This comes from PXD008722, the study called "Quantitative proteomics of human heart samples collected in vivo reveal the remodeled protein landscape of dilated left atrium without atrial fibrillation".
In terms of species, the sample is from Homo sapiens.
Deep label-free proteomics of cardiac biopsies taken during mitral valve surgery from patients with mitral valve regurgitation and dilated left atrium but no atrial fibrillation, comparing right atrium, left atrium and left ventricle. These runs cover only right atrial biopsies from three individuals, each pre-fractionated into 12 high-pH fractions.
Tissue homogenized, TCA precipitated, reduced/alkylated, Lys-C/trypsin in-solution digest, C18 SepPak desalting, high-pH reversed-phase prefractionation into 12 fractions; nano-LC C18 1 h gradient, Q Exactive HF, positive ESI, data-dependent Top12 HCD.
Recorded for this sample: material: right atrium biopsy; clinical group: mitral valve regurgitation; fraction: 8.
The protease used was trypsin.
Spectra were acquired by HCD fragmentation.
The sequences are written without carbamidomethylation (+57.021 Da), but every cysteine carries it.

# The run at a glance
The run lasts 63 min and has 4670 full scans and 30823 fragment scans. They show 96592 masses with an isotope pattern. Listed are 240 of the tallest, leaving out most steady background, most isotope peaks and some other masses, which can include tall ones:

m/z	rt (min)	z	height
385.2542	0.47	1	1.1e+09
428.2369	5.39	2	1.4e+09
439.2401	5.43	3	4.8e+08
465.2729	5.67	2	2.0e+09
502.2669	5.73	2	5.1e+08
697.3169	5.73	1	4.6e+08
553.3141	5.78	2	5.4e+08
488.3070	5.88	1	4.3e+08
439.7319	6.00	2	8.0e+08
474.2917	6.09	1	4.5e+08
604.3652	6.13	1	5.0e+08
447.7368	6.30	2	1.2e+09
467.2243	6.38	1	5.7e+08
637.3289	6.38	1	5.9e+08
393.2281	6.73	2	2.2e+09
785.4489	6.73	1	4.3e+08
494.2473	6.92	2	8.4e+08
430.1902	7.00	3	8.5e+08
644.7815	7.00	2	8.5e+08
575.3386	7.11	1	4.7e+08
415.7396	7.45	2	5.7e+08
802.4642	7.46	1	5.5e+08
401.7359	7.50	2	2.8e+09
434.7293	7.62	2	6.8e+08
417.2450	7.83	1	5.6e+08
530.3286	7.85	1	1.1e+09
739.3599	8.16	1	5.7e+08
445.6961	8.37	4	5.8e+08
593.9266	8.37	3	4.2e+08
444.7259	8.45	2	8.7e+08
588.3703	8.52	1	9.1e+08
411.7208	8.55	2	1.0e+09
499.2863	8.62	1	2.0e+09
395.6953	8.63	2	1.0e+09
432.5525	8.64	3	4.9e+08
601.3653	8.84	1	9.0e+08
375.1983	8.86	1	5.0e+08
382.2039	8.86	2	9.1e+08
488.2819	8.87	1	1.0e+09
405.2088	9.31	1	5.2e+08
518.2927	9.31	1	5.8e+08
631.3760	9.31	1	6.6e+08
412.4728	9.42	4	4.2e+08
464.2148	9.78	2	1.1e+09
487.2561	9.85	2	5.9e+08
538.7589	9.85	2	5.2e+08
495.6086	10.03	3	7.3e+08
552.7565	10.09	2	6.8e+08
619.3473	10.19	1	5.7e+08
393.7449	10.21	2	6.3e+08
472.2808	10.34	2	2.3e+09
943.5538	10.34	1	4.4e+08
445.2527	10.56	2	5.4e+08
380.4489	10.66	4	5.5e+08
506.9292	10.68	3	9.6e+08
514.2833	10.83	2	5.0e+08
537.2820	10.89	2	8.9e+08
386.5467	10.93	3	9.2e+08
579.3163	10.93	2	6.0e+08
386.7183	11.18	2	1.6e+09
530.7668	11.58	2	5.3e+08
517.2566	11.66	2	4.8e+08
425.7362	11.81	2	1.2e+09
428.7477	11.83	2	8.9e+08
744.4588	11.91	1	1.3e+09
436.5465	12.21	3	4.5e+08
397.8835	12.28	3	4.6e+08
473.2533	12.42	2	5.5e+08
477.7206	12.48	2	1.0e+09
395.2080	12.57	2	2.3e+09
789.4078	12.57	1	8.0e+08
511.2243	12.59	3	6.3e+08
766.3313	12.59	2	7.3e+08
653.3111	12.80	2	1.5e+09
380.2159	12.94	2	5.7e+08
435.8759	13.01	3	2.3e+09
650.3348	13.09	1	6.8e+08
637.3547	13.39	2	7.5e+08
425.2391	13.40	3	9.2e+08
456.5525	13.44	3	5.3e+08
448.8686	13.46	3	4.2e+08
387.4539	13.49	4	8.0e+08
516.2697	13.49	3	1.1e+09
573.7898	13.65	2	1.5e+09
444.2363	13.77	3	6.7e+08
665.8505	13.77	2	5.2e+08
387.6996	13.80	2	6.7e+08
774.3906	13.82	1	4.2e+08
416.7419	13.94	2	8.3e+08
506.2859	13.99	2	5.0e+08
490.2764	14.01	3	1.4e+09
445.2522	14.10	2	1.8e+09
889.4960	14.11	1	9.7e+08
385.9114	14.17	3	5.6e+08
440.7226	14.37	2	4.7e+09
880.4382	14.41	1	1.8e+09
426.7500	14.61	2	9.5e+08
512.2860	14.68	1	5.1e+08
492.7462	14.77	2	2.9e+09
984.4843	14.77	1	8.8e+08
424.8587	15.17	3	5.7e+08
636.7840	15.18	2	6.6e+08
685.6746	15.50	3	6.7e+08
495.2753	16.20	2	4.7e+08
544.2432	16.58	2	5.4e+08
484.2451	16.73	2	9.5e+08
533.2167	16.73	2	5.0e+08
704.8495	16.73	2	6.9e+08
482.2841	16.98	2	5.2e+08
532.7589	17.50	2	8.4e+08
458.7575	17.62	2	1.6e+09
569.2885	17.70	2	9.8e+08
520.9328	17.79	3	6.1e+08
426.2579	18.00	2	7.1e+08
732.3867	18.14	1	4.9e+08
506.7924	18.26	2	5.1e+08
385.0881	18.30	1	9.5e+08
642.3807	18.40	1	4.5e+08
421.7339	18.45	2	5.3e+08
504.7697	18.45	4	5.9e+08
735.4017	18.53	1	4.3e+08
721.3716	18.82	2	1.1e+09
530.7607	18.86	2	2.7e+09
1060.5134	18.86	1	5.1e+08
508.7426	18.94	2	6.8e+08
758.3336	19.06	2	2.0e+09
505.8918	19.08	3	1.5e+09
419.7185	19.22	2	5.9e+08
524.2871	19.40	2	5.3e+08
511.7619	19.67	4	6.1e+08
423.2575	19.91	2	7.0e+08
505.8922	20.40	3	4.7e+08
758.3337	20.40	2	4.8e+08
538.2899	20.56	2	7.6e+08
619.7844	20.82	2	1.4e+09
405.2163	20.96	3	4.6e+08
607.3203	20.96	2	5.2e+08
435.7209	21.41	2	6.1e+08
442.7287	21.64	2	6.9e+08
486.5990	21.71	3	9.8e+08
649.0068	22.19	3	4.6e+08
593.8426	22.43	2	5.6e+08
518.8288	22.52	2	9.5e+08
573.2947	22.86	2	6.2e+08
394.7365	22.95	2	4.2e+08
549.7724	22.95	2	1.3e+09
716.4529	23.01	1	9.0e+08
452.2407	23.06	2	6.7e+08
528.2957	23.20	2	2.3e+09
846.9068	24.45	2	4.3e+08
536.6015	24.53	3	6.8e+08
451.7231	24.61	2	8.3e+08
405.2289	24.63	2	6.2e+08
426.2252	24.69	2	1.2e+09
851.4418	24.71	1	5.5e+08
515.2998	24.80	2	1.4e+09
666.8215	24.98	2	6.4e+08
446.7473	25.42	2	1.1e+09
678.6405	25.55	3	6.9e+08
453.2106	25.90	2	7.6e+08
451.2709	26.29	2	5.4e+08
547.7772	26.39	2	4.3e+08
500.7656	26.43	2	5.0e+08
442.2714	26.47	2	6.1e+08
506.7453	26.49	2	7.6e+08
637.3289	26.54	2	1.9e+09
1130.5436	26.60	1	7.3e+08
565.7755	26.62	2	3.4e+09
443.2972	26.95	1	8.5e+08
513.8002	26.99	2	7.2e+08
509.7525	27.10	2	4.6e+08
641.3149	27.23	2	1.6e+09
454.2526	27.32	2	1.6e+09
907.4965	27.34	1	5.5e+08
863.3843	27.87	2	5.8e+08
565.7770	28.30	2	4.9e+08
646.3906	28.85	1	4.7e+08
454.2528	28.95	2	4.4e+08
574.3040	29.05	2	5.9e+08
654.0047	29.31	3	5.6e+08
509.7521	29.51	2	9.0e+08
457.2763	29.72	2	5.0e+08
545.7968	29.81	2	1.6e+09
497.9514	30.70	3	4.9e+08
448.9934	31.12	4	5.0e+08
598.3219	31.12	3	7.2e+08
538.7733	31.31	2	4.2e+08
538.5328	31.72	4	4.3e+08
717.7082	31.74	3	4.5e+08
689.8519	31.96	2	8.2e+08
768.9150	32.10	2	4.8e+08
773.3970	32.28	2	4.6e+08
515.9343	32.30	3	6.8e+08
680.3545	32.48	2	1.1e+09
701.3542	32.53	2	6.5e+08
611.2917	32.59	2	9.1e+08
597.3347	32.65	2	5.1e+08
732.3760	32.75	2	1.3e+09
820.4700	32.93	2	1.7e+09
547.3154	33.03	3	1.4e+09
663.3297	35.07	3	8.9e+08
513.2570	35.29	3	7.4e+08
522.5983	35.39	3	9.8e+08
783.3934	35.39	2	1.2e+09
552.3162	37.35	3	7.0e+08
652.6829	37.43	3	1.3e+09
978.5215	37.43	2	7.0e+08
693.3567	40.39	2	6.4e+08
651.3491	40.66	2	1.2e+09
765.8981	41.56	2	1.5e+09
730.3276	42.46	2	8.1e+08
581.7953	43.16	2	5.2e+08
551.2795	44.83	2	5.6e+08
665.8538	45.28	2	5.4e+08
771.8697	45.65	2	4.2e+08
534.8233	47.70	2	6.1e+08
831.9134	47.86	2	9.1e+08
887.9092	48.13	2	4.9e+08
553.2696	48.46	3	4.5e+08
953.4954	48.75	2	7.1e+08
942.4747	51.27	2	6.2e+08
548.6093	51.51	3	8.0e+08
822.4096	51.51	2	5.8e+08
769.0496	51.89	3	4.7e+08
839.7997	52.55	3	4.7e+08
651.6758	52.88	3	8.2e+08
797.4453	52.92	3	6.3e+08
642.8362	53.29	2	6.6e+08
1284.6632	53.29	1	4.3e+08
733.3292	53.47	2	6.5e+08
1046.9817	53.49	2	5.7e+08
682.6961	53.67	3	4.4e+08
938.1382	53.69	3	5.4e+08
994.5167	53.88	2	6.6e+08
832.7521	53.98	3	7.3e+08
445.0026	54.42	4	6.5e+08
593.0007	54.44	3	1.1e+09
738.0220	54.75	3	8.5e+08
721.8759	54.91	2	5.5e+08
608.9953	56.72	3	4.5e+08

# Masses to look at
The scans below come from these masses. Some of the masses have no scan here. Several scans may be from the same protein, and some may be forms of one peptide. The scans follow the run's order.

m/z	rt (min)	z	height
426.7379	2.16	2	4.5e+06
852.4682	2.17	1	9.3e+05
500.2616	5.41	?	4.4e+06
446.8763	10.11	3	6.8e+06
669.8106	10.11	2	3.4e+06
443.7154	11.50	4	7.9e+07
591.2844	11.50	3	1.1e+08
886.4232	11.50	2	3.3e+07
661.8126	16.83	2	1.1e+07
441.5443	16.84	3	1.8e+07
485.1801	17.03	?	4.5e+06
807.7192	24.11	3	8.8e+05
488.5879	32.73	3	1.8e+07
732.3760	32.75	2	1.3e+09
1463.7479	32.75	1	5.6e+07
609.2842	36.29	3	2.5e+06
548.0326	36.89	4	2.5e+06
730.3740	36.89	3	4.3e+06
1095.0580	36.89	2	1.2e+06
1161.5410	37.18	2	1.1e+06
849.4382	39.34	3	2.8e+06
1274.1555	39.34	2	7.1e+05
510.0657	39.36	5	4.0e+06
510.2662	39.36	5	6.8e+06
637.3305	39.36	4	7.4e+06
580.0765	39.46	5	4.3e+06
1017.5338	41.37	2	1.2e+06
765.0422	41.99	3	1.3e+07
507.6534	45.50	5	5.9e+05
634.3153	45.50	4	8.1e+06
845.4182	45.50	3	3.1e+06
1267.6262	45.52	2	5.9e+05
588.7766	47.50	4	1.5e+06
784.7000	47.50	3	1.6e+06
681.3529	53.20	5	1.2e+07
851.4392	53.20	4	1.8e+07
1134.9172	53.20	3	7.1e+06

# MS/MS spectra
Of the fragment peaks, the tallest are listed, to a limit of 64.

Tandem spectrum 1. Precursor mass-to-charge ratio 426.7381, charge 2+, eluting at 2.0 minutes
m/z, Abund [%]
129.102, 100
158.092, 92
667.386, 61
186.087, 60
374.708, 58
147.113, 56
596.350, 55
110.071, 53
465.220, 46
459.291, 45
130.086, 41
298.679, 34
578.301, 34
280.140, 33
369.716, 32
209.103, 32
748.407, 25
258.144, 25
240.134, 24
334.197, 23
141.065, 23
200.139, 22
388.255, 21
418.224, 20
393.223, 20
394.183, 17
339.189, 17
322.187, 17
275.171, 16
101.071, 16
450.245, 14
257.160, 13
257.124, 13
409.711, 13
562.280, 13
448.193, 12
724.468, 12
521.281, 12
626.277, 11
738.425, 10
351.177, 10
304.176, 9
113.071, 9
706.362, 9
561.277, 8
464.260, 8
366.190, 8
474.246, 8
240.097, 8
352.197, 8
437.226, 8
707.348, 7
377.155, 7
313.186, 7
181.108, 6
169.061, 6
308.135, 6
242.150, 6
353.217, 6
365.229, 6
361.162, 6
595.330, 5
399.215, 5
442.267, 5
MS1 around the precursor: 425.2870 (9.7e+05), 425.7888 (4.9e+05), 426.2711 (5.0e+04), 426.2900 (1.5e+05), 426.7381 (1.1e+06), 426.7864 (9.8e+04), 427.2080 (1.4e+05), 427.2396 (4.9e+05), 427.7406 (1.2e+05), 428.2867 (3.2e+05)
Fragment annotation: immonium Q 101.07; immonium H 110.07; y1-H2O 129.10; y1-NH3 130.09; y1 147.11; a2 158.09; b2-NH3 169.06; internal AH-CO 181.11; b2 186.09; internal AH 209.10; b3-NH3 240.10; internal IQ 242.15; b3 257.12; y2-H2O 257.16; y2-NH3 258.14; y2 275.17; internal AAH 280.14; y5++ 298.68; internal AIQ 313.19; internal HAI 322.19; y6++ 334.20; internal AAHA 351.18; a4 366.19; y7++ 369.72; b4-NH3 377.16; y3 388.26; internal AHAI 393.22; b4 394.18; parent-NH3++ 418.22; a5 437.23; y4-NH3 442.27; b5-NH3 448.19; internal HAIQ 450.25; y4 459.29; b5 465.22; b6-NH3 561.28; b6 578.30; y5 596.35; y6 667.39; b7 706.36; y7 738.43
Peptide matches:
  NAAHAIQK: confident, 99%
Source protein: AP-3 complex subunit beta-1 (AP3B1, O00203)

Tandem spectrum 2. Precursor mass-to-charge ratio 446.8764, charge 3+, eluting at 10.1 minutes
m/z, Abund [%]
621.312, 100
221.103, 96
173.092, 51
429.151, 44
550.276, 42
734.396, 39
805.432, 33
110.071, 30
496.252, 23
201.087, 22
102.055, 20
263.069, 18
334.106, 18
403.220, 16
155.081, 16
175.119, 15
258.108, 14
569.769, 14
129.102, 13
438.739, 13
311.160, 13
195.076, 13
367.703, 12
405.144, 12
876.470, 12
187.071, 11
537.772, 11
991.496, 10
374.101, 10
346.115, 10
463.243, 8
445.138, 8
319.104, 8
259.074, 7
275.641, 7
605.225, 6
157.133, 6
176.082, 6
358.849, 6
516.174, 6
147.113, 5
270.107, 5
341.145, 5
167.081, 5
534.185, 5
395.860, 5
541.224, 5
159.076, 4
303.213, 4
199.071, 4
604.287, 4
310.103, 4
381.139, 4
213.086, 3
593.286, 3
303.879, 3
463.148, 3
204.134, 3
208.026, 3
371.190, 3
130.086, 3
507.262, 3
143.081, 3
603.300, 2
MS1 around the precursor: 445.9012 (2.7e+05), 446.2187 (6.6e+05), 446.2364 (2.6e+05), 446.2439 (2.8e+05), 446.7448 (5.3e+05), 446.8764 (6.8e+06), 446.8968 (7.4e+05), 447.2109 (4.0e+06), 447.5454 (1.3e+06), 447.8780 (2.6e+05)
Fragment annotation: immonium E 102.06; internal AA 143.08; internal AS 159.08; a2 173.09; y1 175.12; internal DA 187.07; b2 201.09; internal DAA 258.11; internal M(ox)D 263.07; y4++ 275.64; y2 303.21; y5++ 311.16; internal ASC 319.10; internal M(ox)DA 334.11; y6++ 367.70; internal DAAI 371.19; y7++ 403.22; internal M(ox)DAA 405.14; y8++ 438.74; b4-H2O 445.14; b4 463.15; y3 463.24; y9++ 496.25; b5-H2O 516.17; b5 534.19; y10-CH4SO++ 537.77; b6-CH4SO 541.22; y4 550.28; y10++ 569.77; y5-H2O 603.30; y5-NH3 604.29; b6 605.23; y5 621.31; y6 734.40; y7 805.43; y8 876.47; y9 991.50
Peptide matches:
  AEM(ox)DAAIASCKR: confident, 99%
Source protein: Methylmalonate-semialdehyde/malonate-semialdehyde dehydrogenase [acylating], mitochondrial (ALDH6A1, Q02252)

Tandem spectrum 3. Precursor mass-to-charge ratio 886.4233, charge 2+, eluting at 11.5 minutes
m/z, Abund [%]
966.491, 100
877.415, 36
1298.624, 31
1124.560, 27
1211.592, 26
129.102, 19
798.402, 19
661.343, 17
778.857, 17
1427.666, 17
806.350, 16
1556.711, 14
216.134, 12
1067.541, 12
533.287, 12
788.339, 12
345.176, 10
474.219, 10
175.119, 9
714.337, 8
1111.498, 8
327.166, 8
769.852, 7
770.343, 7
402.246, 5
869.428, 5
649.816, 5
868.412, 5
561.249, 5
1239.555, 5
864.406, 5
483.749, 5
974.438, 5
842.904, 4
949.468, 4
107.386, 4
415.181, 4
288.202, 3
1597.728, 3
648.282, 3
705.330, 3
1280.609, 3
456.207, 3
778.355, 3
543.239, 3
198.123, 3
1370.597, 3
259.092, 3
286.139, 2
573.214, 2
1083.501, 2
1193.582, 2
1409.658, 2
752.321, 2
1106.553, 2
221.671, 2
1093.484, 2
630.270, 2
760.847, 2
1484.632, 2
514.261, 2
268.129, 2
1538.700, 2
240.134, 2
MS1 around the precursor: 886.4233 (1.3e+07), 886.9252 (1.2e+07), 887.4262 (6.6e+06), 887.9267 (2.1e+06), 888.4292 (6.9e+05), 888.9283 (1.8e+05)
Fragment annotation: y1 175.12; b2-H2O 198.12; b2 216.13; internal EE 259.09; y2 288.20; b3-H2O 327.17; b3 345.18; y3 402.25; b4-H2O 456.21; b4 474.22; y8++ 483.75; y4 533.29; b5-H2O 543.24; b5 561.25; b6-H2O 630.27; b6 648.28; y12++ 649.82; y5 661.34; y13-H2O++ 705.33; y13++ 714.34; y14-H2O++ 769.85; y14-NH3++ 770.34; a8 778.36; y14++ 778.86; b8-H2O 788.34; y6 798.40; b8 806.35; y15++ 842.90; parent-H2O++ 877.42; y8-NH3 949.47; y8 966.49; b10 974.44; y9 1067.54; a11 1083.50; b11-H2O 1093.48; y10-H2O 1106.55; b11 1111.50; y10 1124.56; y11-H2O 1193.58; y11 1211.59; b12 1239.56; y12-H2O 1280.61; y12 1298.62; b13 1370.60; y13-H2O 1409.66; y13 1427.67; b14 1484.63; y14-H2O 1538.70; y14 1556.71; b15 1597.73
Peptide matches:
  SKEESSGTPAHQMNLR: confident, 99%
Source protein: Fermitin family homolog 2 (FERMT2, Q96AC1)

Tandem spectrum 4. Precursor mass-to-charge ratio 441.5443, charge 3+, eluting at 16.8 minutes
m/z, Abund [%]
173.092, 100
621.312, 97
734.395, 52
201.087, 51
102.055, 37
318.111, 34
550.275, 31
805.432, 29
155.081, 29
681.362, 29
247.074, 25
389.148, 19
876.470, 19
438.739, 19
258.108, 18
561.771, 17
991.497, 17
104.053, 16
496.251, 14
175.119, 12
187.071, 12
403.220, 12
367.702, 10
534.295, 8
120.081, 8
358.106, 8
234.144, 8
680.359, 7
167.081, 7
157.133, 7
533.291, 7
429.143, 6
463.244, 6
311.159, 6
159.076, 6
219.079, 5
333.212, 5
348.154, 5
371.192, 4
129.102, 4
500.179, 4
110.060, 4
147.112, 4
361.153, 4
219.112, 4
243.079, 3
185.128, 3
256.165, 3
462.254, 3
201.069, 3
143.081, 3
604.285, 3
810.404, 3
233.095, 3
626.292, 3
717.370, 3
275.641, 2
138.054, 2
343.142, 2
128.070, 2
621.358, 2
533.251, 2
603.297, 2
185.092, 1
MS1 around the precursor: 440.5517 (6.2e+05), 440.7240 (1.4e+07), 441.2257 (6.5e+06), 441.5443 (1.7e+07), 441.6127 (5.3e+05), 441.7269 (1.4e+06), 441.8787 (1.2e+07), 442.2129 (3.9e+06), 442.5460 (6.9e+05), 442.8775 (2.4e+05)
Relative to scan 2, the neutral mass is about 16.00 Da lighter. The peaks in common include that scan's y6, y6++, y7, y7++, y8, y8++, y9 and y9++. Moved by the same mass, divided by the ion's charge: scan 2's y10++ to 561.77.
Fragment annotation: immonium E 102.06; immonium M 104.05; internal AA 143.08; internal AI-CO 157.13; internal AS 159.08; a2 173.09; y1 175.12; internal AI 185.13; internal DA 187.07; b2 201.09; internal MD-CO 219.08; internal MD 247.07; internal AAI 256.17; internal DAA 258.11; y4++ 275.64; y5++ 311.16; internal MDA 318.11; y6++ 367.70; internal DAAI 371.19; internal MDAA 389.15; y7++ 403.22; b4-H2O 429.14; y8++ 438.74; y3 463.24; y9++ 496.25; b5-H2O 500.18; y4-NH3 533.25; y4 550.28; y10++ 561.77; y5-H2O 603.30; y5-NH3 604.29; y5 621.31; y11++ 626.29; y6-NH3 717.37; y6 734.40; y7 805.43; y8 876.47; y9 991.50
Peptide matches:
  AEMDAAIASCKR: confident, 99%
Source protein: Methylmalonate-semialdehyde/malonate-semialdehyde dehydrogenase [acylating], mitochondrial (ALDH6A1, Q02252)

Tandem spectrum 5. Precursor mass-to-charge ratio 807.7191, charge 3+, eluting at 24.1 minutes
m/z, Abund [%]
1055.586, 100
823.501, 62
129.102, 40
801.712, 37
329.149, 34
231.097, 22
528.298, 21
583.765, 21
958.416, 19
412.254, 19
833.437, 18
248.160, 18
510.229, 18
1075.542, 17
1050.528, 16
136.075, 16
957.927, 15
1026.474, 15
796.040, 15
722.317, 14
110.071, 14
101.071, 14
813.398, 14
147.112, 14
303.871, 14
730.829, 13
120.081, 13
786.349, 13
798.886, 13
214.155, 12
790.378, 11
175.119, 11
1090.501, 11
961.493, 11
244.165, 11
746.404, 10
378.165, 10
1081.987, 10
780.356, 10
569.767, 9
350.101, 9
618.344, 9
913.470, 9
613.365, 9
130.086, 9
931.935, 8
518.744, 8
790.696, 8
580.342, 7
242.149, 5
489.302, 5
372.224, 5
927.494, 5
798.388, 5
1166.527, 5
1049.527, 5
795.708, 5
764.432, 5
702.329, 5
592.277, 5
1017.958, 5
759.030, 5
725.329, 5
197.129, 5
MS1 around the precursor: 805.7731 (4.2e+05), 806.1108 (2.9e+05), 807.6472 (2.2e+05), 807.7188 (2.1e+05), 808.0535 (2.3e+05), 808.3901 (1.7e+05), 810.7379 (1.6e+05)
Fragment annotation: a1 101.07; immonium H 110.07; immonium F 120.08; y1-H2O 129.10; y1-NH3 130.09; immonium Y 136.08; y1 147.11; a2 214.16; b2 242.15; y2 248.16; y4 489.30; b8-NH3++ 510.23; b8++ 518.74; b9-NH3++ 583.77; b9++ 592.28; y5 618.34; b11-NH3++ 722.32; b11++ 730.83; y6 746.40; b12-NH3++ 786.35; parent-H2O+++ 801.71; y7 833.44; b15-NH3++ 958.42; y8 961.49; y16-NH3++ 1017.96; y16++ 1026.47; y9 1075.54; y17-NH3++ 1081.99; y17++ 1090.50; b9-NH3 1166.53
Peptide matches:
  QLQHDREEFYNQSQELQTK: confident, 99%
Source protein: Hamartin (TSC1, Q92574)

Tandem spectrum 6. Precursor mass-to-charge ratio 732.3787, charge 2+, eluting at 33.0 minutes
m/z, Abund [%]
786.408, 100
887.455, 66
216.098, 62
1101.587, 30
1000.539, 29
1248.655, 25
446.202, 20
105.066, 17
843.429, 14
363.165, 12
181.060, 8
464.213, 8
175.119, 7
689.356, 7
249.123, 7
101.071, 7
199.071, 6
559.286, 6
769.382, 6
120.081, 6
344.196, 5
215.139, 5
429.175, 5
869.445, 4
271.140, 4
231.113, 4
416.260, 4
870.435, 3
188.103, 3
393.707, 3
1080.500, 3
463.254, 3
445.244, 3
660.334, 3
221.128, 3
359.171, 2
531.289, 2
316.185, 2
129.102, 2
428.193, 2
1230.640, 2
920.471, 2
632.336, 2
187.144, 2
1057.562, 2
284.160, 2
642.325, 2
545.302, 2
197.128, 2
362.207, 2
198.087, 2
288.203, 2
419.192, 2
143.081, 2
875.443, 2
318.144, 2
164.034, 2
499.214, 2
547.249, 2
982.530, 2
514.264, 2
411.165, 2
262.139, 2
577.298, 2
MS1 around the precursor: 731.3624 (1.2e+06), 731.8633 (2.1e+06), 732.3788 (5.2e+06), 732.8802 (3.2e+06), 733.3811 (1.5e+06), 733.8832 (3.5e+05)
Fragment annotation: immonium Q 101.07; immonium F 120.08; y1 175.12; internal TI-CO 187.14; a2 188.10; internal TI-H2O 197.13; b2-H2O 198.09; b2-NH3 199.07; internal TI 215.14; b2 216.10; internal FT-CO 221.13; internal FT-H2O 231.11; internal FT 249.12; y2 288.20; internal TIT 316.19; internal FTI-H2O 344.20; internal FTI 362.21; b3 363.17; y7++ 393.71; y3 416.26; b4-H2O 446.20; internal FTIT 463.25; b4 464.21; internal PGSEQ 499.21; y4 545.30; b5-H2O 559.29; b5 577.30; y5 632.34; b6-H2O 660.33; y6 689.36; y7-NH3 769.38; y7 786.41; y8-H2O 869.45; y8-NH3 870.44; y8 887.46; y9-H2O 982.53; y9 1000.54; y10 1101.59; y11-H2O 1230.64; y11 1248.66
Peptide matches:
  SQFTITPGSEQIR: confident, 99%
Source protein: Aconitate hydratase, mitochondrial (ACO2, Q99798)

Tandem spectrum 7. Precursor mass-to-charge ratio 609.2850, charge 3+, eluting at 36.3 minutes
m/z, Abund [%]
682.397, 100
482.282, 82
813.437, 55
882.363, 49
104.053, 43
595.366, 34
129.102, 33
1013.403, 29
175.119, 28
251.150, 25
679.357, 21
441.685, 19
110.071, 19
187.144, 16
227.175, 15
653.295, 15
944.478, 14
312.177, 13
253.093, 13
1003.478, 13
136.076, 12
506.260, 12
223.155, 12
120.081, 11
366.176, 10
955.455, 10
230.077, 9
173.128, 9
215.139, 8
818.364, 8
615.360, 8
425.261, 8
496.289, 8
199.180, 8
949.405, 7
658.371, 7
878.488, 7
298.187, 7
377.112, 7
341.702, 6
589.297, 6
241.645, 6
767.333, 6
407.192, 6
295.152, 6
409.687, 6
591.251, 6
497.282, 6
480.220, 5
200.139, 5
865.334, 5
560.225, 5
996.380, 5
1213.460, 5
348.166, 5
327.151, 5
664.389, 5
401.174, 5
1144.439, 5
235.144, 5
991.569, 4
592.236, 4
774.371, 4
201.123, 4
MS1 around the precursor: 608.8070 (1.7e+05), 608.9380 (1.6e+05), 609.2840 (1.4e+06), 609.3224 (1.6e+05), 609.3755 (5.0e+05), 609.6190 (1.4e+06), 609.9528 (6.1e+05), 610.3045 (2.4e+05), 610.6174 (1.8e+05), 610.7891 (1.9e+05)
Fragment annotation: immonium M 104.05; immonium H 110.07; immonium Y 136.08; internal SL-CO 173.13; y1 175.12; internal SL 201.12; internal IH-CO 223.16; internal ND 230.08; y4++ 241.65; internal IH 251.15; y2-NH3 295.15; y5++ 298.19; y2 312.18; b5++ 327.15; y6++ 341.70; internal M(ox)ND 377.11; b3 407.19; y3 425.26; b7++ 441.69; y4 482.28; b4 506.26; b5-CH4SO 589.30; y5 595.37; b5 653.30; y6-H2O 664.39; y6 682.40; b6 767.33; y7 813.44; b7-CH4SO 818.36; b7-NH3 865.33; b7 882.36; y8 944.48; b8-CH4SO 949.41; b8-NH3 996.38; b8 1013.40; b9 1144.44; b10-H2O 1213.46
Peptide matches:
  KYDVM(ox)NDMMSLGIHR: confident, 99%
Source protein: 2-methoxy-6-polyprenyl-1,4-benzoquinol methylase, mitochondrial (COQ5, Q5HYK3)

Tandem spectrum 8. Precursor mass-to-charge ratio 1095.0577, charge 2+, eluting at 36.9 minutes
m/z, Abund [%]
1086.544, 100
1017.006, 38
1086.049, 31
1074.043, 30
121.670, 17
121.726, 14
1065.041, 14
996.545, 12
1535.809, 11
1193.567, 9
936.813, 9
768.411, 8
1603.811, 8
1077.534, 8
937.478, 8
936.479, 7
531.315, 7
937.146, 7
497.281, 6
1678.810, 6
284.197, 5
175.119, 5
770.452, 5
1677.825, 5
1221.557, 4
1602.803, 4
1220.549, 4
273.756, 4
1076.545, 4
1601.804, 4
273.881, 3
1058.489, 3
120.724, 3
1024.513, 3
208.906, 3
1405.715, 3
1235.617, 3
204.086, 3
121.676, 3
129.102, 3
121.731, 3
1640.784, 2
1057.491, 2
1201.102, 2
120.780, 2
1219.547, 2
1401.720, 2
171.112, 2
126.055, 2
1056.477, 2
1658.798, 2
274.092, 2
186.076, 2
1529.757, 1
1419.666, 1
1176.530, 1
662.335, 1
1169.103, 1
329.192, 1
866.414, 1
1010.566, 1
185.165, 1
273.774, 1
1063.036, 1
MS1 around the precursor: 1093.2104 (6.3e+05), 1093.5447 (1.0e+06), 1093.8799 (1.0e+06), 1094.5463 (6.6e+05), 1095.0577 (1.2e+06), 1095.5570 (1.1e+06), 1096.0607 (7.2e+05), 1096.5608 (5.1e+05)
Fragment annotation: internal AV 171.11; y1 175.12; internal LAV 284.20; y3 329.19; b4 531.32; y8 770.45; y10 996.55; y19++ 1017.01; parent-H2O++ 1086.05; parent-NH3++ 1086.54; b10 1193.57; b12 1419.67; y15 1529.76; y16-H2O 1640.78; y16 1658.80
Peptide matches:
  RAFREEFGAEPELAVSAPGR: fairly confident, 90%
Source protein: Galactokinase (GALK1, P51570)

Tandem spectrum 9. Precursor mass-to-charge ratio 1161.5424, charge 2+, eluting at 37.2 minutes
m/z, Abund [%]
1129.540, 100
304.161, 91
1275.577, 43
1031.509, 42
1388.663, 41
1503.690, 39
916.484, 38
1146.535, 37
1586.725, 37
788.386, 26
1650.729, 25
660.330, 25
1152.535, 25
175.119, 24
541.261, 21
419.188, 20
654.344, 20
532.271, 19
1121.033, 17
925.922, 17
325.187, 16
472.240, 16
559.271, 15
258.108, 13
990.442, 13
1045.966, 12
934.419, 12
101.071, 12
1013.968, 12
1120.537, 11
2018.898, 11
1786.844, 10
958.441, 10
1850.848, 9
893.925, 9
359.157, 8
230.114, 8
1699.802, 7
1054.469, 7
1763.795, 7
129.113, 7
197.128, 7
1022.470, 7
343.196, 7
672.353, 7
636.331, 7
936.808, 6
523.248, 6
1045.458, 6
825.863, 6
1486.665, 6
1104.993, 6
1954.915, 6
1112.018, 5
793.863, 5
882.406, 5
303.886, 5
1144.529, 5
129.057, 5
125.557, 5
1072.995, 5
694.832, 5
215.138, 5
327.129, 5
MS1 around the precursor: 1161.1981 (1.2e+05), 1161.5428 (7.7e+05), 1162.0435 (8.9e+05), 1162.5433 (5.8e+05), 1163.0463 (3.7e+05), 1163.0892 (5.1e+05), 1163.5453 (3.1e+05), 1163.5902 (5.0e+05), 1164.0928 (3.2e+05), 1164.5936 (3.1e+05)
Fragment annotation: nothing assigned
Peptide matches: no reliable match

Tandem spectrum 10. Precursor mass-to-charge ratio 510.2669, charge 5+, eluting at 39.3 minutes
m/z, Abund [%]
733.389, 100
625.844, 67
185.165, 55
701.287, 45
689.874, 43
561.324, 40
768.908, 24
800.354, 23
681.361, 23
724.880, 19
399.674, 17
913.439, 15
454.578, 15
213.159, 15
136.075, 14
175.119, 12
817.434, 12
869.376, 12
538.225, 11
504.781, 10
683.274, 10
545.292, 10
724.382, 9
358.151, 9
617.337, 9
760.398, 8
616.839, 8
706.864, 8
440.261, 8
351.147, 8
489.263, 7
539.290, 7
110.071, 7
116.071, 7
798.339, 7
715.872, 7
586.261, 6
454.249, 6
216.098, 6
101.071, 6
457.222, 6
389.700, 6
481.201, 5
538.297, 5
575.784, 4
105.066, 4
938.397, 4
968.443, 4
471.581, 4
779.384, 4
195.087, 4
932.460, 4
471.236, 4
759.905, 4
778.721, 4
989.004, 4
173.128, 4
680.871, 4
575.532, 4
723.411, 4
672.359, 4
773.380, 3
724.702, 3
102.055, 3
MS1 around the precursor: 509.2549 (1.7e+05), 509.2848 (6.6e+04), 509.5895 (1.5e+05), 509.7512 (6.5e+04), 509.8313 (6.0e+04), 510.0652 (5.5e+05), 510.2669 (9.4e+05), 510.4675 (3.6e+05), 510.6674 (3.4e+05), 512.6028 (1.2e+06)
Fragment annotation: immonium Q 101.07; immonium E 102.06; immonium H 110.07; immonium Y 136.08; y1 175.12; a2 185.17; internal GH 195.09; b2 213.16; internal SQ 216.10; internal YGH 358.15; y7++ 440.26; b8++ 457.22; internal YGHL 471.24; internal HLDD 481.20; y12+++ 489.26; y8++ 504.78; y4 538.30; y14+++ 545.29; y9++ 561.32; b11-H2O++ 575.78; y10-H2O++ 616.84; y10-NH3++ 617.34; y10++ 625.84; y11-H2O++ 680.87; y11-NH3++ 681.36; y11++ 689.87; y6 723.41; y12-H2O++ 724.38; y12-NH3++ 724.88; y12++ 733.39; y13-H2O++ 759.91; y13-NH3++ 760.40; y13++ 768.91; y20+++ 778.72; y14++ 817.43; b8 913.44; y16++ 932.46; y17++ 989.00
Peptide matches:
  IVYGHLDDPASQEIERGKSYLR as its M+1 isotope: confident, 99%
Source protein: Aconitate hydratase, mitochondrial (ACO2, Q99798)

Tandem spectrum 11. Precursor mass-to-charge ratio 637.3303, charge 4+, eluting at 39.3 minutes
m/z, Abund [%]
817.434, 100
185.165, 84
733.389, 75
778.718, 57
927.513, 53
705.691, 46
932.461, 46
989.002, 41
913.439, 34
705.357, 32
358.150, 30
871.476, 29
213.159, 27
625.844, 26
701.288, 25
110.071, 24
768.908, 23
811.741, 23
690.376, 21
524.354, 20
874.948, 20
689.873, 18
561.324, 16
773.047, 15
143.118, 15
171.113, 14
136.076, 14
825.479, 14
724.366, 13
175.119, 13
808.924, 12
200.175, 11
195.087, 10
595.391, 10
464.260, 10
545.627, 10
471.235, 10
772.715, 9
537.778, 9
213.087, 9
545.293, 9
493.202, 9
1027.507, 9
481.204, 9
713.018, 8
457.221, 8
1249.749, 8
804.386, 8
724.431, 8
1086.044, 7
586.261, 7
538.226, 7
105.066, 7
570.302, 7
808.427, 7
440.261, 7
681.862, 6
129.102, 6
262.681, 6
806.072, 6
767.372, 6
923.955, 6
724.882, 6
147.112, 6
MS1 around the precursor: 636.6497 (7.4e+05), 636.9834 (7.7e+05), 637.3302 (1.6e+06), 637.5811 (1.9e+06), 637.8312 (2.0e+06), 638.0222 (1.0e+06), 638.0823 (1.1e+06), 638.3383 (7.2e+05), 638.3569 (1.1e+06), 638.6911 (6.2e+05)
Fragment annotation: immonium H 110.07; immonium Y 136.08; y1 175.12; a2 185.17; internal GH 195.09; internal DP 213.09; b2 213.16; internal YGH 358.15; y7++ 440.26; b8++ 457.22; internal YGHL 471.24; internal HLDD 481.20; y14+++ 545.29; y14+++ isotope 545.63; y9++ 561.32; b5 570.30; y10++ 625.84; y11++ 689.87; y11++ isotope 690.38; y18+++ 705.36; y18+++ isotope 705.69; y19+++ 724.37; y12-NH3++ 724.88; y12++ 733.39; y13++ 768.91; y20+++ 778.72; y14-H2O++ 808.43; y14-NH3++ 808.92; y21+++ 811.74; y14++ 817.43; y15++ 874.95; b8 913.44; y16-NH3++ 923.96; y16++ 932.46; y17++ 989.00; y19++ 1086.04
Peptide matches:
  IVYGHLDDPASQEIERGKSYLR: confident, 99%
Source protein: Aconitate hydratase, mitochondrial (ACO2, Q99798)

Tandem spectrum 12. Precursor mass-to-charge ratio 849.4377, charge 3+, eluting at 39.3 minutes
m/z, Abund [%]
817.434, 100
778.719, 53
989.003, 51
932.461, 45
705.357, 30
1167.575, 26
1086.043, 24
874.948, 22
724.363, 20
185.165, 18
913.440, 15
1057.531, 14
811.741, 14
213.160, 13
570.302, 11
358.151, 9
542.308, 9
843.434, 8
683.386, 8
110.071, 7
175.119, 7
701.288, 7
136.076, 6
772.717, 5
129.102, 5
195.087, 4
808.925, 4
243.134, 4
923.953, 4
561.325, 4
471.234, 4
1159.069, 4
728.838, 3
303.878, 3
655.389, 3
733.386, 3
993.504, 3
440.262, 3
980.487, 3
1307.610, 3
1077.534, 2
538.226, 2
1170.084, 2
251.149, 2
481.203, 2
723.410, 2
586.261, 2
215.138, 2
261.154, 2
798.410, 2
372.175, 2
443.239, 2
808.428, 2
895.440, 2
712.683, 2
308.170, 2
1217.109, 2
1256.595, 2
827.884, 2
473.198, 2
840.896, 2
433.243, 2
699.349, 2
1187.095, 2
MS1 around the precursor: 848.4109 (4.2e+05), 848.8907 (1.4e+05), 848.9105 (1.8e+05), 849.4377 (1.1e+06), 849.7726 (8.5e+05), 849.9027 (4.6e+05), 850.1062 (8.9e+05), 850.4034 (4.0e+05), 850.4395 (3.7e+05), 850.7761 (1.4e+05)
Same neutral mass as scan 11, in a different charge state and at about the same time. Recurring here: that scan's y14++, y15++, y16++, y17++, y19++, y19+++, y20+++ and y21+++.
Fragment annotation: immonium H 110.07; immonium Y 136.08; y1 175.12; a2 185.17; internal GH 195.09; b2 213.16; internal EI-CO 215.14; internal EI 243.13; internal HL 251.15; internal GHL 308.17; internal YGH 358.15; internal EIE 372.18; b4 433.24; y7++ 440.26; internal YGHL 471.23; internal HLDD 481.20; a5 542.31; y9++ 561.33; b5 570.30; a6 655.39; b6 683.39; y6 723.41; y19+++ 724.36; y12++ 733.39; y20+++ 778.72; b7 798.41; y14-H2O++ 808.43; y14-NH3++ 808.93; y21+++ 811.74; y14++ 817.43; parent-H2O+++ 843.43; y15++ 874.95; b8 913.44; y16-NH3++ 923.95; y16++ 932.46; y17-NH3++ 980.49; y17++ 989.00; y18++ 1057.53; y19-NH3++ 1077.53; y19++ 1086.04; y20-NH3++ 1159.07; y20++ 1167.58; y21++ 1217.11
Peptide matches:
  IVYGHLDDPASQEIERGKSYLR: confident, 99%
Source protein: Aconitate hydratase, mitochondrial (ACO2, Q99798)

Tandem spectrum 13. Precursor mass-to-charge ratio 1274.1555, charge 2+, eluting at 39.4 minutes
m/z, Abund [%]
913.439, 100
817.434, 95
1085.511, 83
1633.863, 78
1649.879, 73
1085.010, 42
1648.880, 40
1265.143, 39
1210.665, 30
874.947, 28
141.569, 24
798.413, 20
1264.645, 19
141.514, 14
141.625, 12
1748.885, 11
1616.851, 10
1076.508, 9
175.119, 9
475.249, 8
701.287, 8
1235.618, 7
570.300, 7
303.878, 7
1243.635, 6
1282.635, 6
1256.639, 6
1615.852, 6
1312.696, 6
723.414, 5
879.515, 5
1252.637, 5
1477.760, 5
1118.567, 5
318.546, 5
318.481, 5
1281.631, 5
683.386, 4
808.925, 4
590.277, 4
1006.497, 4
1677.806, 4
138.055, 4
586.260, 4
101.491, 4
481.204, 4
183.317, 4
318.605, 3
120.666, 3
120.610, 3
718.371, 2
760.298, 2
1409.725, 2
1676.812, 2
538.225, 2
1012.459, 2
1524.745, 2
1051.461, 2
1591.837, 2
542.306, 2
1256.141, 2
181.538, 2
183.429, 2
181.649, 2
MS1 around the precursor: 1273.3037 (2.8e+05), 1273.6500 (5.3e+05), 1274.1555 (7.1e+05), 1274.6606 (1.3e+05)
Fragment annotation: y1 175.12; internal HLDD 481.20; a5 542.31; b5 570.30; b6 683.39; y6 723.41; b7 798.41; y14-NH3++ 808.93; y14++ 817.43; y15++ 874.95; y7 879.52; b8 913.44; parent-H2O++ 1264.65; parent-NH3++ 1265.14; y14-H2O 1615.85; y14-H2O isotope 1616.85; y14 1633.86; y15 1748.89
Peptide matches:
  IVYGHLDDPASQEIERGKSYLR as its M+1 isotope: fairly confident, 90%
Source protein: Aconitate hydratase, mitochondrial (ACO2, Q99798)

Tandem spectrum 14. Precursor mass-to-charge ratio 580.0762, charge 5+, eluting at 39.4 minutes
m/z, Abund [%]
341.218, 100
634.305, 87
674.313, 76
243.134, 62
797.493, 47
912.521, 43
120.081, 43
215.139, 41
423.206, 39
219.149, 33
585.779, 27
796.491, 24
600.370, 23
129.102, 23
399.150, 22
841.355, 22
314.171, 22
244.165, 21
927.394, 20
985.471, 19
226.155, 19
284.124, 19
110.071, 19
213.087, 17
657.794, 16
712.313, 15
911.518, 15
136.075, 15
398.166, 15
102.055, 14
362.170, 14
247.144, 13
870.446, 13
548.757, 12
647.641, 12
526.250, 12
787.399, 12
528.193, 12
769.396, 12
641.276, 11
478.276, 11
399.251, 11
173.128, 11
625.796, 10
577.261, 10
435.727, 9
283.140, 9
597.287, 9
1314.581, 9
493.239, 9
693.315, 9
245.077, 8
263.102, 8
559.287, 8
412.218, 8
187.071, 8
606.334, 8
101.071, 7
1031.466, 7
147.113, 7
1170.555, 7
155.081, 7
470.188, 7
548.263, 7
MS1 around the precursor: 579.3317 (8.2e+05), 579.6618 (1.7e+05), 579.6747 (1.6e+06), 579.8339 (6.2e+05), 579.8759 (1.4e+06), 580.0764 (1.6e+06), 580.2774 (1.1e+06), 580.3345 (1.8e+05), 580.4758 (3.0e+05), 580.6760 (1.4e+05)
Fragment annotation: immonium Q 101.07; immonium E 102.06; immonium H 110.07; immonium F 120.08; y1-H2O 129.10; immonium Y 136.08; y1 147.11; internal PG 155.08; internal DA 187.07; internal PD 213.09; a2 215.14; y2-H2O 226.16; b2 243.13; y2 244.17; internal DE 245.08; internal FD 263.10; internal PGQ 283.14; internal APD 284.12; b3 314.17; y3 341.22; internal DPGQ 398.17; internal PDAD 399.15; internal PKGE 412.22; y11+++ 423.21; y7++ 435.73; y4 478.28; y8++ 493.24; b5 526.25; internal PDADE 528.19; y9-H2O++ 548.26; y9-NH3++ 548.76; internal PKGEF 559.29; y10-NH3++ 577.26; y10++ 585.78; b6 597.29; y5 606.33; y11-NH3++ 625.80; y11++ 634.31; internal PDADEL 641.28; y17+++ 647.64; internal PKGEFD 674.31; b7 712.31; y6 769.40; b8 841.36; y7 870.45; y8 985.47; y10 1170.56
Peptide matches:
  LEAPDADELPKGEFDPGQDTYQHPPK as its M+2 isotope: confident, 99%
Source protein: Aconitate hydratase, mitochondrial (ACO2, Q99798)

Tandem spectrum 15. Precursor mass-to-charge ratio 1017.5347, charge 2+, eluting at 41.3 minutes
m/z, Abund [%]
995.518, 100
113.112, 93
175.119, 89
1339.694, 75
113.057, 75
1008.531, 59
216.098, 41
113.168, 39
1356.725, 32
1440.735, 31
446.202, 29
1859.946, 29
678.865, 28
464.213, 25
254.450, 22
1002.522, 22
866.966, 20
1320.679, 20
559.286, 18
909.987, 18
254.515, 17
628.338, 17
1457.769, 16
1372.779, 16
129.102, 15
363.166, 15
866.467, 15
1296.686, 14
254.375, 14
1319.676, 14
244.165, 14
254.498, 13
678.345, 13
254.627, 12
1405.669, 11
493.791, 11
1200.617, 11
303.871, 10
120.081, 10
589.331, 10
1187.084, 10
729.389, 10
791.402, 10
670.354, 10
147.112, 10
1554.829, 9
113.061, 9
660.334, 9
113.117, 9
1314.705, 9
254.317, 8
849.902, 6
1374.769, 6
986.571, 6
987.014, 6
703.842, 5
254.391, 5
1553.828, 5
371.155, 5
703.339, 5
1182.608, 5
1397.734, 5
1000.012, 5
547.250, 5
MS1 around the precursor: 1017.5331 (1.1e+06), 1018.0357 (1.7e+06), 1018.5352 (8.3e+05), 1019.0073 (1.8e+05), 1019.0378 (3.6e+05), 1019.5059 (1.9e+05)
Relative to scan 6, this peptide measures about 570.31 Da heavier. Shared peaks include that scan's b2, b3, b4 and y1. Shifted by that mass, divided by the ion's charge: that scan's y3 to 986.57 (y8 here), y7 to 1356.73 (y12 here), y7++ to 678.87 (y12++ here), y8 to 1457.77 (y13 here).
Fragment annotation: immonium F 120.08; y1 175.12; b2 216.10; b3 363.17; internal PGSE 371.16; b4-H2O 446.20; b4 464.21; b5-H2O 559.29; y5 589.33; b6-H2O 660.33; y12-NH3++ 670.35; b6 678.35; y12++ 678.87; y13++ 729.39; y16++ 909.99; y8 986.57; parent-H2O++ 1008.53; y12-NH3 1339.69; y12 1356.73; y13-NH3 1440.74; y13 1457.77; y14-NH3 1553.83; y14-NH3 isotope 1554.83; b17 1859.95
Peptide matches:
  SQFTITPGSEQIRATIER: fairly confident, 90%
Source protein: Aconitate hydratase, mitochondrial (ACO2, Q99798)

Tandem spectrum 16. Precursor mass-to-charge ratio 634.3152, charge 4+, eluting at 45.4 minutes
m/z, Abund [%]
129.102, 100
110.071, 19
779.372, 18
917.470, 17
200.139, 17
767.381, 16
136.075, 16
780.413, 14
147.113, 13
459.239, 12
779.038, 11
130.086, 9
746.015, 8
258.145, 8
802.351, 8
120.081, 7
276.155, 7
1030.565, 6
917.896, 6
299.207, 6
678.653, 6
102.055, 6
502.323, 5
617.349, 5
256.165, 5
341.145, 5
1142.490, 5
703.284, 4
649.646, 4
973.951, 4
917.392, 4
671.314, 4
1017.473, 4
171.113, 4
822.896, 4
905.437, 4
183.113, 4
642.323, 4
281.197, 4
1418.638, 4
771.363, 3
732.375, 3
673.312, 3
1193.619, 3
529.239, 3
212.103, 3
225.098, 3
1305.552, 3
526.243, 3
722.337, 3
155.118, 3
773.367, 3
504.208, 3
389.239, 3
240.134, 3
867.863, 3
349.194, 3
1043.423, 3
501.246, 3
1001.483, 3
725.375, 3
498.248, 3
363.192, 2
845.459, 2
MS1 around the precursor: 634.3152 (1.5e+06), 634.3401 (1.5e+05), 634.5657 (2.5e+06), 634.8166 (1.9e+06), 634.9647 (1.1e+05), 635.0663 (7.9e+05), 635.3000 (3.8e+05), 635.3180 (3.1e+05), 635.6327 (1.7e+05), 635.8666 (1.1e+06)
Fragment annotation: immonium E 102.06; immonium H 110.07; immonium F 120.08; y1-H2O 129.10; y1-NH3 130.09; immonium Y 136.08; y1 147.11; internal VA 171.11; b2-NH3 183.11; b2 200.14; internal PN 212.10; internal SH 225.10; y2-H2O 258.15; y2 276.16; b3-H2O 281.20; b3 299.21; internal EPN 341.15; b7++ 363.19; y3 389.24; y7++ 459.24; b9++ 501.25; y4 502.32; internal PNEY 504.21; internal IHYD 529.24; y5 617.35; y15+++ 649.65; b12++ 671.31; y16+++ 678.65; y17+++ 722.34; b7 725.38; y18+++ 746.02; y12++ 767.38; y19+++ 779.04; y19+++ isotope 779.37; y6 780.41; y13-H2O++ 822.90; y14++ 905.44; y7 917.47; b9 1001.48; y16++ 1017.47; y9 1193.62
Peptide matches:
  AKVAMSHFEPNEYIHYDLLEK: confident, 99%
Source protein: Aconitate hydratase, mitochondrial (ACO2, Q99798)

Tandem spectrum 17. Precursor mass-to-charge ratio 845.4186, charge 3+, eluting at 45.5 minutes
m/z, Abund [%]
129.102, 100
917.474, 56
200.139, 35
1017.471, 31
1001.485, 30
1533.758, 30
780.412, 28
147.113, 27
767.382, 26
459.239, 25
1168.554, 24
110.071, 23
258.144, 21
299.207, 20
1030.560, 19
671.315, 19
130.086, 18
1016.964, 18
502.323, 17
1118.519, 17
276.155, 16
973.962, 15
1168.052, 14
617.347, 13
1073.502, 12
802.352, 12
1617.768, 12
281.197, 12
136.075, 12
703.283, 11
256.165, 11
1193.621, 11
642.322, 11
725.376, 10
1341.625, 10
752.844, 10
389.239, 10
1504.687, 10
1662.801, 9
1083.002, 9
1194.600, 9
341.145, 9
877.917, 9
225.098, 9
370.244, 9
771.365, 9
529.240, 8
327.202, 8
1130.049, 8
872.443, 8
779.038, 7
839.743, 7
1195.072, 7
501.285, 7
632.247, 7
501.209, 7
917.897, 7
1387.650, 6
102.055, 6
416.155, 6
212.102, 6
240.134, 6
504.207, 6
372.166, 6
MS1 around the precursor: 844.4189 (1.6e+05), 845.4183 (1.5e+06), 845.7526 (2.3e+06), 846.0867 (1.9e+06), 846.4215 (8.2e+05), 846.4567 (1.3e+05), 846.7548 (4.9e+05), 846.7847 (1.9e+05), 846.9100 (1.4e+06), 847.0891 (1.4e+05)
The same neutral mass as scan 16, in a different charge state and at about the same time. Recurring here: that scan's y4, y5, y6, y7, y7++, y9, y12++ and y19+++.
Fragment annotation: immonium E 102.06; immonium H 110.07; y1-H2O 129.10; y1-NH3 130.09; immonium Y 136.08; y1 147.11; b2 200.14; internal PN 212.10; internal SH 225.10; y2-H2O 258.14; y2 276.16; b3-H2O 281.20; b3 299.21; internal EPN 341.15; b4 370.24; internal SHF 372.17; y3 389.24; internal HYD 416.16; y7++ 459.24; internal SHFE 501.21; b5 501.29; y4 502.32; internal PNEY 504.21; internal IHYD 529.24; y5 617.35; b12++ 671.32; b7 725.38; b13++ 752.84; y12++ 767.38; y19+++ 779.04; y6 780.41; parent-NH3+++ 839.74; b8 872.44; b15++ 877.92; y7 917.47; y15++ 973.96; b9 1001.49; b17++ 1016.96; b17++ isotope 1017.47; y8 1030.56; b18++ 1073.50; y17++ 1083.00; y18++ 1118.52; b19++ 1130.05; y19++ 1168.05; y19++ isotope 1168.55; y9 1193.62; b12 1341.63; b13 1504.69; y12 1533.76; b14 1617.77; y13 1662.80
Peptide matches:
  AKVAMSHFEPNEYIHYDLLEK: confident, 99%
Source protein: Aconitate hydratase, mitochondrial (ACO2, Q99798)

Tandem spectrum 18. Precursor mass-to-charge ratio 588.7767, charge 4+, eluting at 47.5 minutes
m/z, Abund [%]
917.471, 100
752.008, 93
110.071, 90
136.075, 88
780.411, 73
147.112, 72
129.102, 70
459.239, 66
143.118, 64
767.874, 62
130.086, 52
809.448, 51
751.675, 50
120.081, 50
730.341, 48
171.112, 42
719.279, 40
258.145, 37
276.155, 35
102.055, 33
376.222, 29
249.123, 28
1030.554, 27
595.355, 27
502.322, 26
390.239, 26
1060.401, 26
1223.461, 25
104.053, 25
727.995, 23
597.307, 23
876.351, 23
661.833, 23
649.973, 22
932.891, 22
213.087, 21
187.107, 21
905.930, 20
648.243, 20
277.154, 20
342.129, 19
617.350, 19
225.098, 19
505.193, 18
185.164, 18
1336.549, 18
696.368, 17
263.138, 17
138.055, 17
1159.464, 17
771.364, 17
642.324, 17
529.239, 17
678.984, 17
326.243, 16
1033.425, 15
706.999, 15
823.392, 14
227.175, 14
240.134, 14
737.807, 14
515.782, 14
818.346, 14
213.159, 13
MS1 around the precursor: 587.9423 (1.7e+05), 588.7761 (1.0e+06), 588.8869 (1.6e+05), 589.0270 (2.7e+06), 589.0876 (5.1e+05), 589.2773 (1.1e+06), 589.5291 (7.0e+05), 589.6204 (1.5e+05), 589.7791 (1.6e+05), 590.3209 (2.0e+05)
Relative to scan 16, this peptide measures about 182.15 Da lighter. Shared peaks include that scan's y1, y2, y4, y5, y6, y7 and y7++.
Fragment annotation: immonium E 102.06; immonium M 104.05; immonium H 110.07; immonium F 120.08; y1-H2O 129.10; y1-NH3 130.09; immonium Y 136.08; a2 143.12; y1 147.11; b2 171.11; internal PN(deam) 213.09; internal SH 225.10; internal LL 227.18; y2-H2O 258.15; y2 276.16; internal YI 277.15; internal EPN(deam) 342.13; y7++ 459.24; y4 502.32; internal PN(deam)EY 505.19; y8++ 515.78; internal IHYD 529.24; y9++ 597.31; y5 617.35; y15+++ 649.97; y10++ 661.83; y16+++ 678.98; y17+++ 728.00; y18+++ 751.68; y18+++ isotope 752.01; y12++ 767.87; y6 780.41; b7 818.35; y13-H2O++ 823.39; y14++ 905.93; y7 917.47; y8 1030.55; b10 1159.46
Peptide matches:
  VAM(ox)SHFEPN(deam)EYIHYDLLEK: fairly confident, 95%
Source protein: Aconitate hydratase, mitochondrial (ACO2, Q99798)

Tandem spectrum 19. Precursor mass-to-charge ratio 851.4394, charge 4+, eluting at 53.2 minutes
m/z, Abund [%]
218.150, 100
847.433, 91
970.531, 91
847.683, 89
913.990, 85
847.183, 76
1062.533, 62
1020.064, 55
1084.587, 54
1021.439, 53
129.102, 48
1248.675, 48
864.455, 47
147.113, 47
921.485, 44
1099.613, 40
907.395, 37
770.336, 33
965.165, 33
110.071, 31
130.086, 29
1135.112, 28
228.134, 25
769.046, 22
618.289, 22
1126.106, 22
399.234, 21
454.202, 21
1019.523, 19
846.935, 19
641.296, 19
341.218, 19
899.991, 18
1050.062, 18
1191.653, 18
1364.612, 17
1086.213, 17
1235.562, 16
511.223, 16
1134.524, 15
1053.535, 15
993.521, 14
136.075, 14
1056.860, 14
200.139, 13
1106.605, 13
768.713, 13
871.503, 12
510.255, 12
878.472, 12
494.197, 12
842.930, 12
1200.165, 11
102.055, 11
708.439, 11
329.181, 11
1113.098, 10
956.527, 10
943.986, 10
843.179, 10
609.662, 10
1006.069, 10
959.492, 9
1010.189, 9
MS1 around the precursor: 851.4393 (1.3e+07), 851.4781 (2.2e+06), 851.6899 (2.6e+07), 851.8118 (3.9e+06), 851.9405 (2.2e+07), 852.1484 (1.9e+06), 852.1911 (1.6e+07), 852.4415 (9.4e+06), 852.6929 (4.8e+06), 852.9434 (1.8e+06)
Fragment annotation: immonium E 102.06; immonium H 110.07; y1-H2O 129.10; y1-NH3 130.09; immonium Y 136.08; y1 147.11; y2-H2O 200.14; y2 218.15; internal LN 228.13; y3-H2O 329.18; b3 399.23; y7++ 454.20; y4 510.26; y8++ 511.22; b15+++ 609.66; y10++ 618.29; y5 641.30; b6 708.44; y19+++ 768.71; y19+++ isotope 769.05; y6 770.34; parent-H2O++++ 846.94; parent-NH3++++ 847.18; parent-NH3++++ isotope 847.43; parent-NH3++++ 2nd isotope 847.68; b14++ 864.46; b7 871.50; b22+++ 878.47; y7 907.40; b15++ 913.99; b23+++ 921.49; b24+++ 965.17; b16++ 970.53; b25+++ 1019.52; b17++ 1020.06; y8 1021.44; b26+++ 1062.53; b18++ 1084.59; b27+++ 1086.21; b9 1099.61; b19-H2O++ 1126.11; y9 1134.52; b19++ 1135.11; b20++ 1191.65; y10 1235.56; b21++ 1248.68; y11 1364.61
Peptide matches:
  LERPVIYIDQTRENVLVETLNHEMYEAK: confident, 99%
Source protein: Amine oxidase [flavin-containing] B (MAOB, P27338)

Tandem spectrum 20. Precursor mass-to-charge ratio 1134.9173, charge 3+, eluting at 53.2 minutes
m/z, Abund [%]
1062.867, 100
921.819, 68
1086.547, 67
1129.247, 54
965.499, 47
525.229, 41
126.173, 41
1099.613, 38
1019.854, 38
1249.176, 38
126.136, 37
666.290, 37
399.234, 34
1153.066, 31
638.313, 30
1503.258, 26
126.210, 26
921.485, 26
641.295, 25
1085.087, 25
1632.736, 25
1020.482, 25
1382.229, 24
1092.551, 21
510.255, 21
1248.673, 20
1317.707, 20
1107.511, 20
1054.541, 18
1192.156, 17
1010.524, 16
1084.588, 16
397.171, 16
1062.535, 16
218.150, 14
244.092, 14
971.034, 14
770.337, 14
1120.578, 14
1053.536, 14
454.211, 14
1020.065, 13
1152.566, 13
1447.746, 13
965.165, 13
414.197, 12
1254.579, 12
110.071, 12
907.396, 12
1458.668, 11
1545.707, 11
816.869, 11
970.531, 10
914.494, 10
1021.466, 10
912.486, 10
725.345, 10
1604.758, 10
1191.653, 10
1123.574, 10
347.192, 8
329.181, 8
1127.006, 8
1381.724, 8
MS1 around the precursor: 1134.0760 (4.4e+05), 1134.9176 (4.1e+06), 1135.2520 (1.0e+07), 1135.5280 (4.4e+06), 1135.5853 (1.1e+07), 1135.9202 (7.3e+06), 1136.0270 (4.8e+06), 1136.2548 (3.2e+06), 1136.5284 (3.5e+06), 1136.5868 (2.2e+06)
Same neutral mass as scan 19, in a different charge state and at about the same time. Recurring here: scan 19's b18++, b20++, b21++, y2, y4, y5, y6 and y7.
Fragment annotation: immonium H 110.07; y2 218.15; y3-H2O 329.18; y3 347.19; b3 399.23; y4 510.26; y5 641.30; y6 770.34; y7 907.40; b16++ 970.53; b16++ isotope 971.03; b17++ 1020.07; b18++ 1084.59; b18++ isotope 1085.09; b9 1099.61; parent-NH3+++ 1129.25; y19++ 1152.57; y19++ isotope 1153.07; b20++ 1191.65; b20++ isotope 1192.16; b21++ 1248.67; b21++ isotope 1249.18; b23++ 1381.72; b23++ isotope 1382.23
Peptide matches:
  LERPVIYIDQTRENVLVETLNHEMYEAK: fairly confident, 90%
Source protein: Amine oxidase [flavin-containing] B (MAOB, P27338)

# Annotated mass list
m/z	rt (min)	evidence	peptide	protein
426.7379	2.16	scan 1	NAAHAIQK	AP3B1
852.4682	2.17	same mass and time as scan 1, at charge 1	NAAHAIQK	AP3B1
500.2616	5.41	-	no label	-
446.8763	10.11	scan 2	AEM(ox)DAAIASCKR	ALDH6A1
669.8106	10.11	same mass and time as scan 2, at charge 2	AEM(ox)DAAIASCKR	ALDH6A1
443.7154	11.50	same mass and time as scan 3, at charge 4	SKEESSGTPAHQMNLR	FERMT2
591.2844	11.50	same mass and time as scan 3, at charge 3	SKEESSGTPAHQMNLR	FERMT2
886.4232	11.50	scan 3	SKEESSGTPAHQMNLR	FERMT2
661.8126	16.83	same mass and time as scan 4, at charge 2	AEMDAAIASCKR	ALDH6A1
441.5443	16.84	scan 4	AEMDAAIASCKR	ALDH6A1
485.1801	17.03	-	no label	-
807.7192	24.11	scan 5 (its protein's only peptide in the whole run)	QLQHDREEFYNQSQELQTK	TSC1 (rests on one peptide)
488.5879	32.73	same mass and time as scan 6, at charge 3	SQFTITPGSEQIR	ACO2
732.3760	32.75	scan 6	SQFTITPGSEQIR	ACO2
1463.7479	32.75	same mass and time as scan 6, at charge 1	SQFTITPGSEQIR	ACO2
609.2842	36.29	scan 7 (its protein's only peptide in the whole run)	KYDVM(ox)NDMMSLGIHR	COQ5 (rests on one peptide)
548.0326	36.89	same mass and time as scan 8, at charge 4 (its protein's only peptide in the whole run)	RAFREEFGAEPELAVSAPGR	GALK1 (rests on one peptide)
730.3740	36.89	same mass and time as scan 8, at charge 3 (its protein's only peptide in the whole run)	RAFREEFGAEPELAVSAPGR	GALK1 (rests on one peptide)
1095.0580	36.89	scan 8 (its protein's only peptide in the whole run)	RAFREEFGAEPELAVSAPGR	GALK1 (rests on one peptide)
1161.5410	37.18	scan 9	no label	-
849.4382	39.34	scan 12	IVYGHLDDPASQEIERGKSYLR	ACO2
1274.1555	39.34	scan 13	IVYGHLDDPASQEIERGKSYLR as its M+1 isotope	ACO2
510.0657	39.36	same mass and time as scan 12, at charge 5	IVYGHLDDPASQEIERGKSYLR	ACO2
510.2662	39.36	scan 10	IVYGHLDDPASQEIERGKSYLR as its M+1 isotope	ACO2
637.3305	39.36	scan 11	IVYGHLDDPASQEIERGKSYLR	ACO2
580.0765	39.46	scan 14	LEAPDADELPKGEFDPGQDTYQHPPK as its M+2 isotope	ACO2
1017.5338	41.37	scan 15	SQFTITPGSEQIRATIER	ACO2
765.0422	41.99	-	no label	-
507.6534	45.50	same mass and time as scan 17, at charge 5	AKVAMSHFEPNEYIHYDLLEK	ACO2
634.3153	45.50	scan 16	AKVAMSHFEPNEYIHYDLLEK	ACO2
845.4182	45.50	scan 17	AKVAMSHFEPNEYIHYDLLEK	ACO2
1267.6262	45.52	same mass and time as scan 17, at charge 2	AKVAMSHFEPNEYIHYDLLEK	ACO2
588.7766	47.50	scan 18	VAM(ox)SHFEPN(deam)EYIHYDLLEK	ACO2
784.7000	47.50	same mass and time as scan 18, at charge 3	VAM(ox)SHFEPN(deam)EYIHYDLLEK	ACO2
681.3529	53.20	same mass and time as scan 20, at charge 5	LERPVIYIDQTRENVLVETLNHEMYEAK	MAOB
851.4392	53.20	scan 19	LERPVIYIDQTRENVLVETLNHEMYEAK	MAOB
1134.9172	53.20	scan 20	LERPVIYIDQTRENVLVETLNHEMYEAK	MAOB

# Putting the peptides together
- Scans 6, 10, 11, 12, 13, 14, 15, 16, 17 and 18: 6 peptides of Aconitate hydratase, mitochondrial (ACO2, Q99798). These scans cover residues 30-50, 69-90, 412-429 and 524-549 of its 780 residues.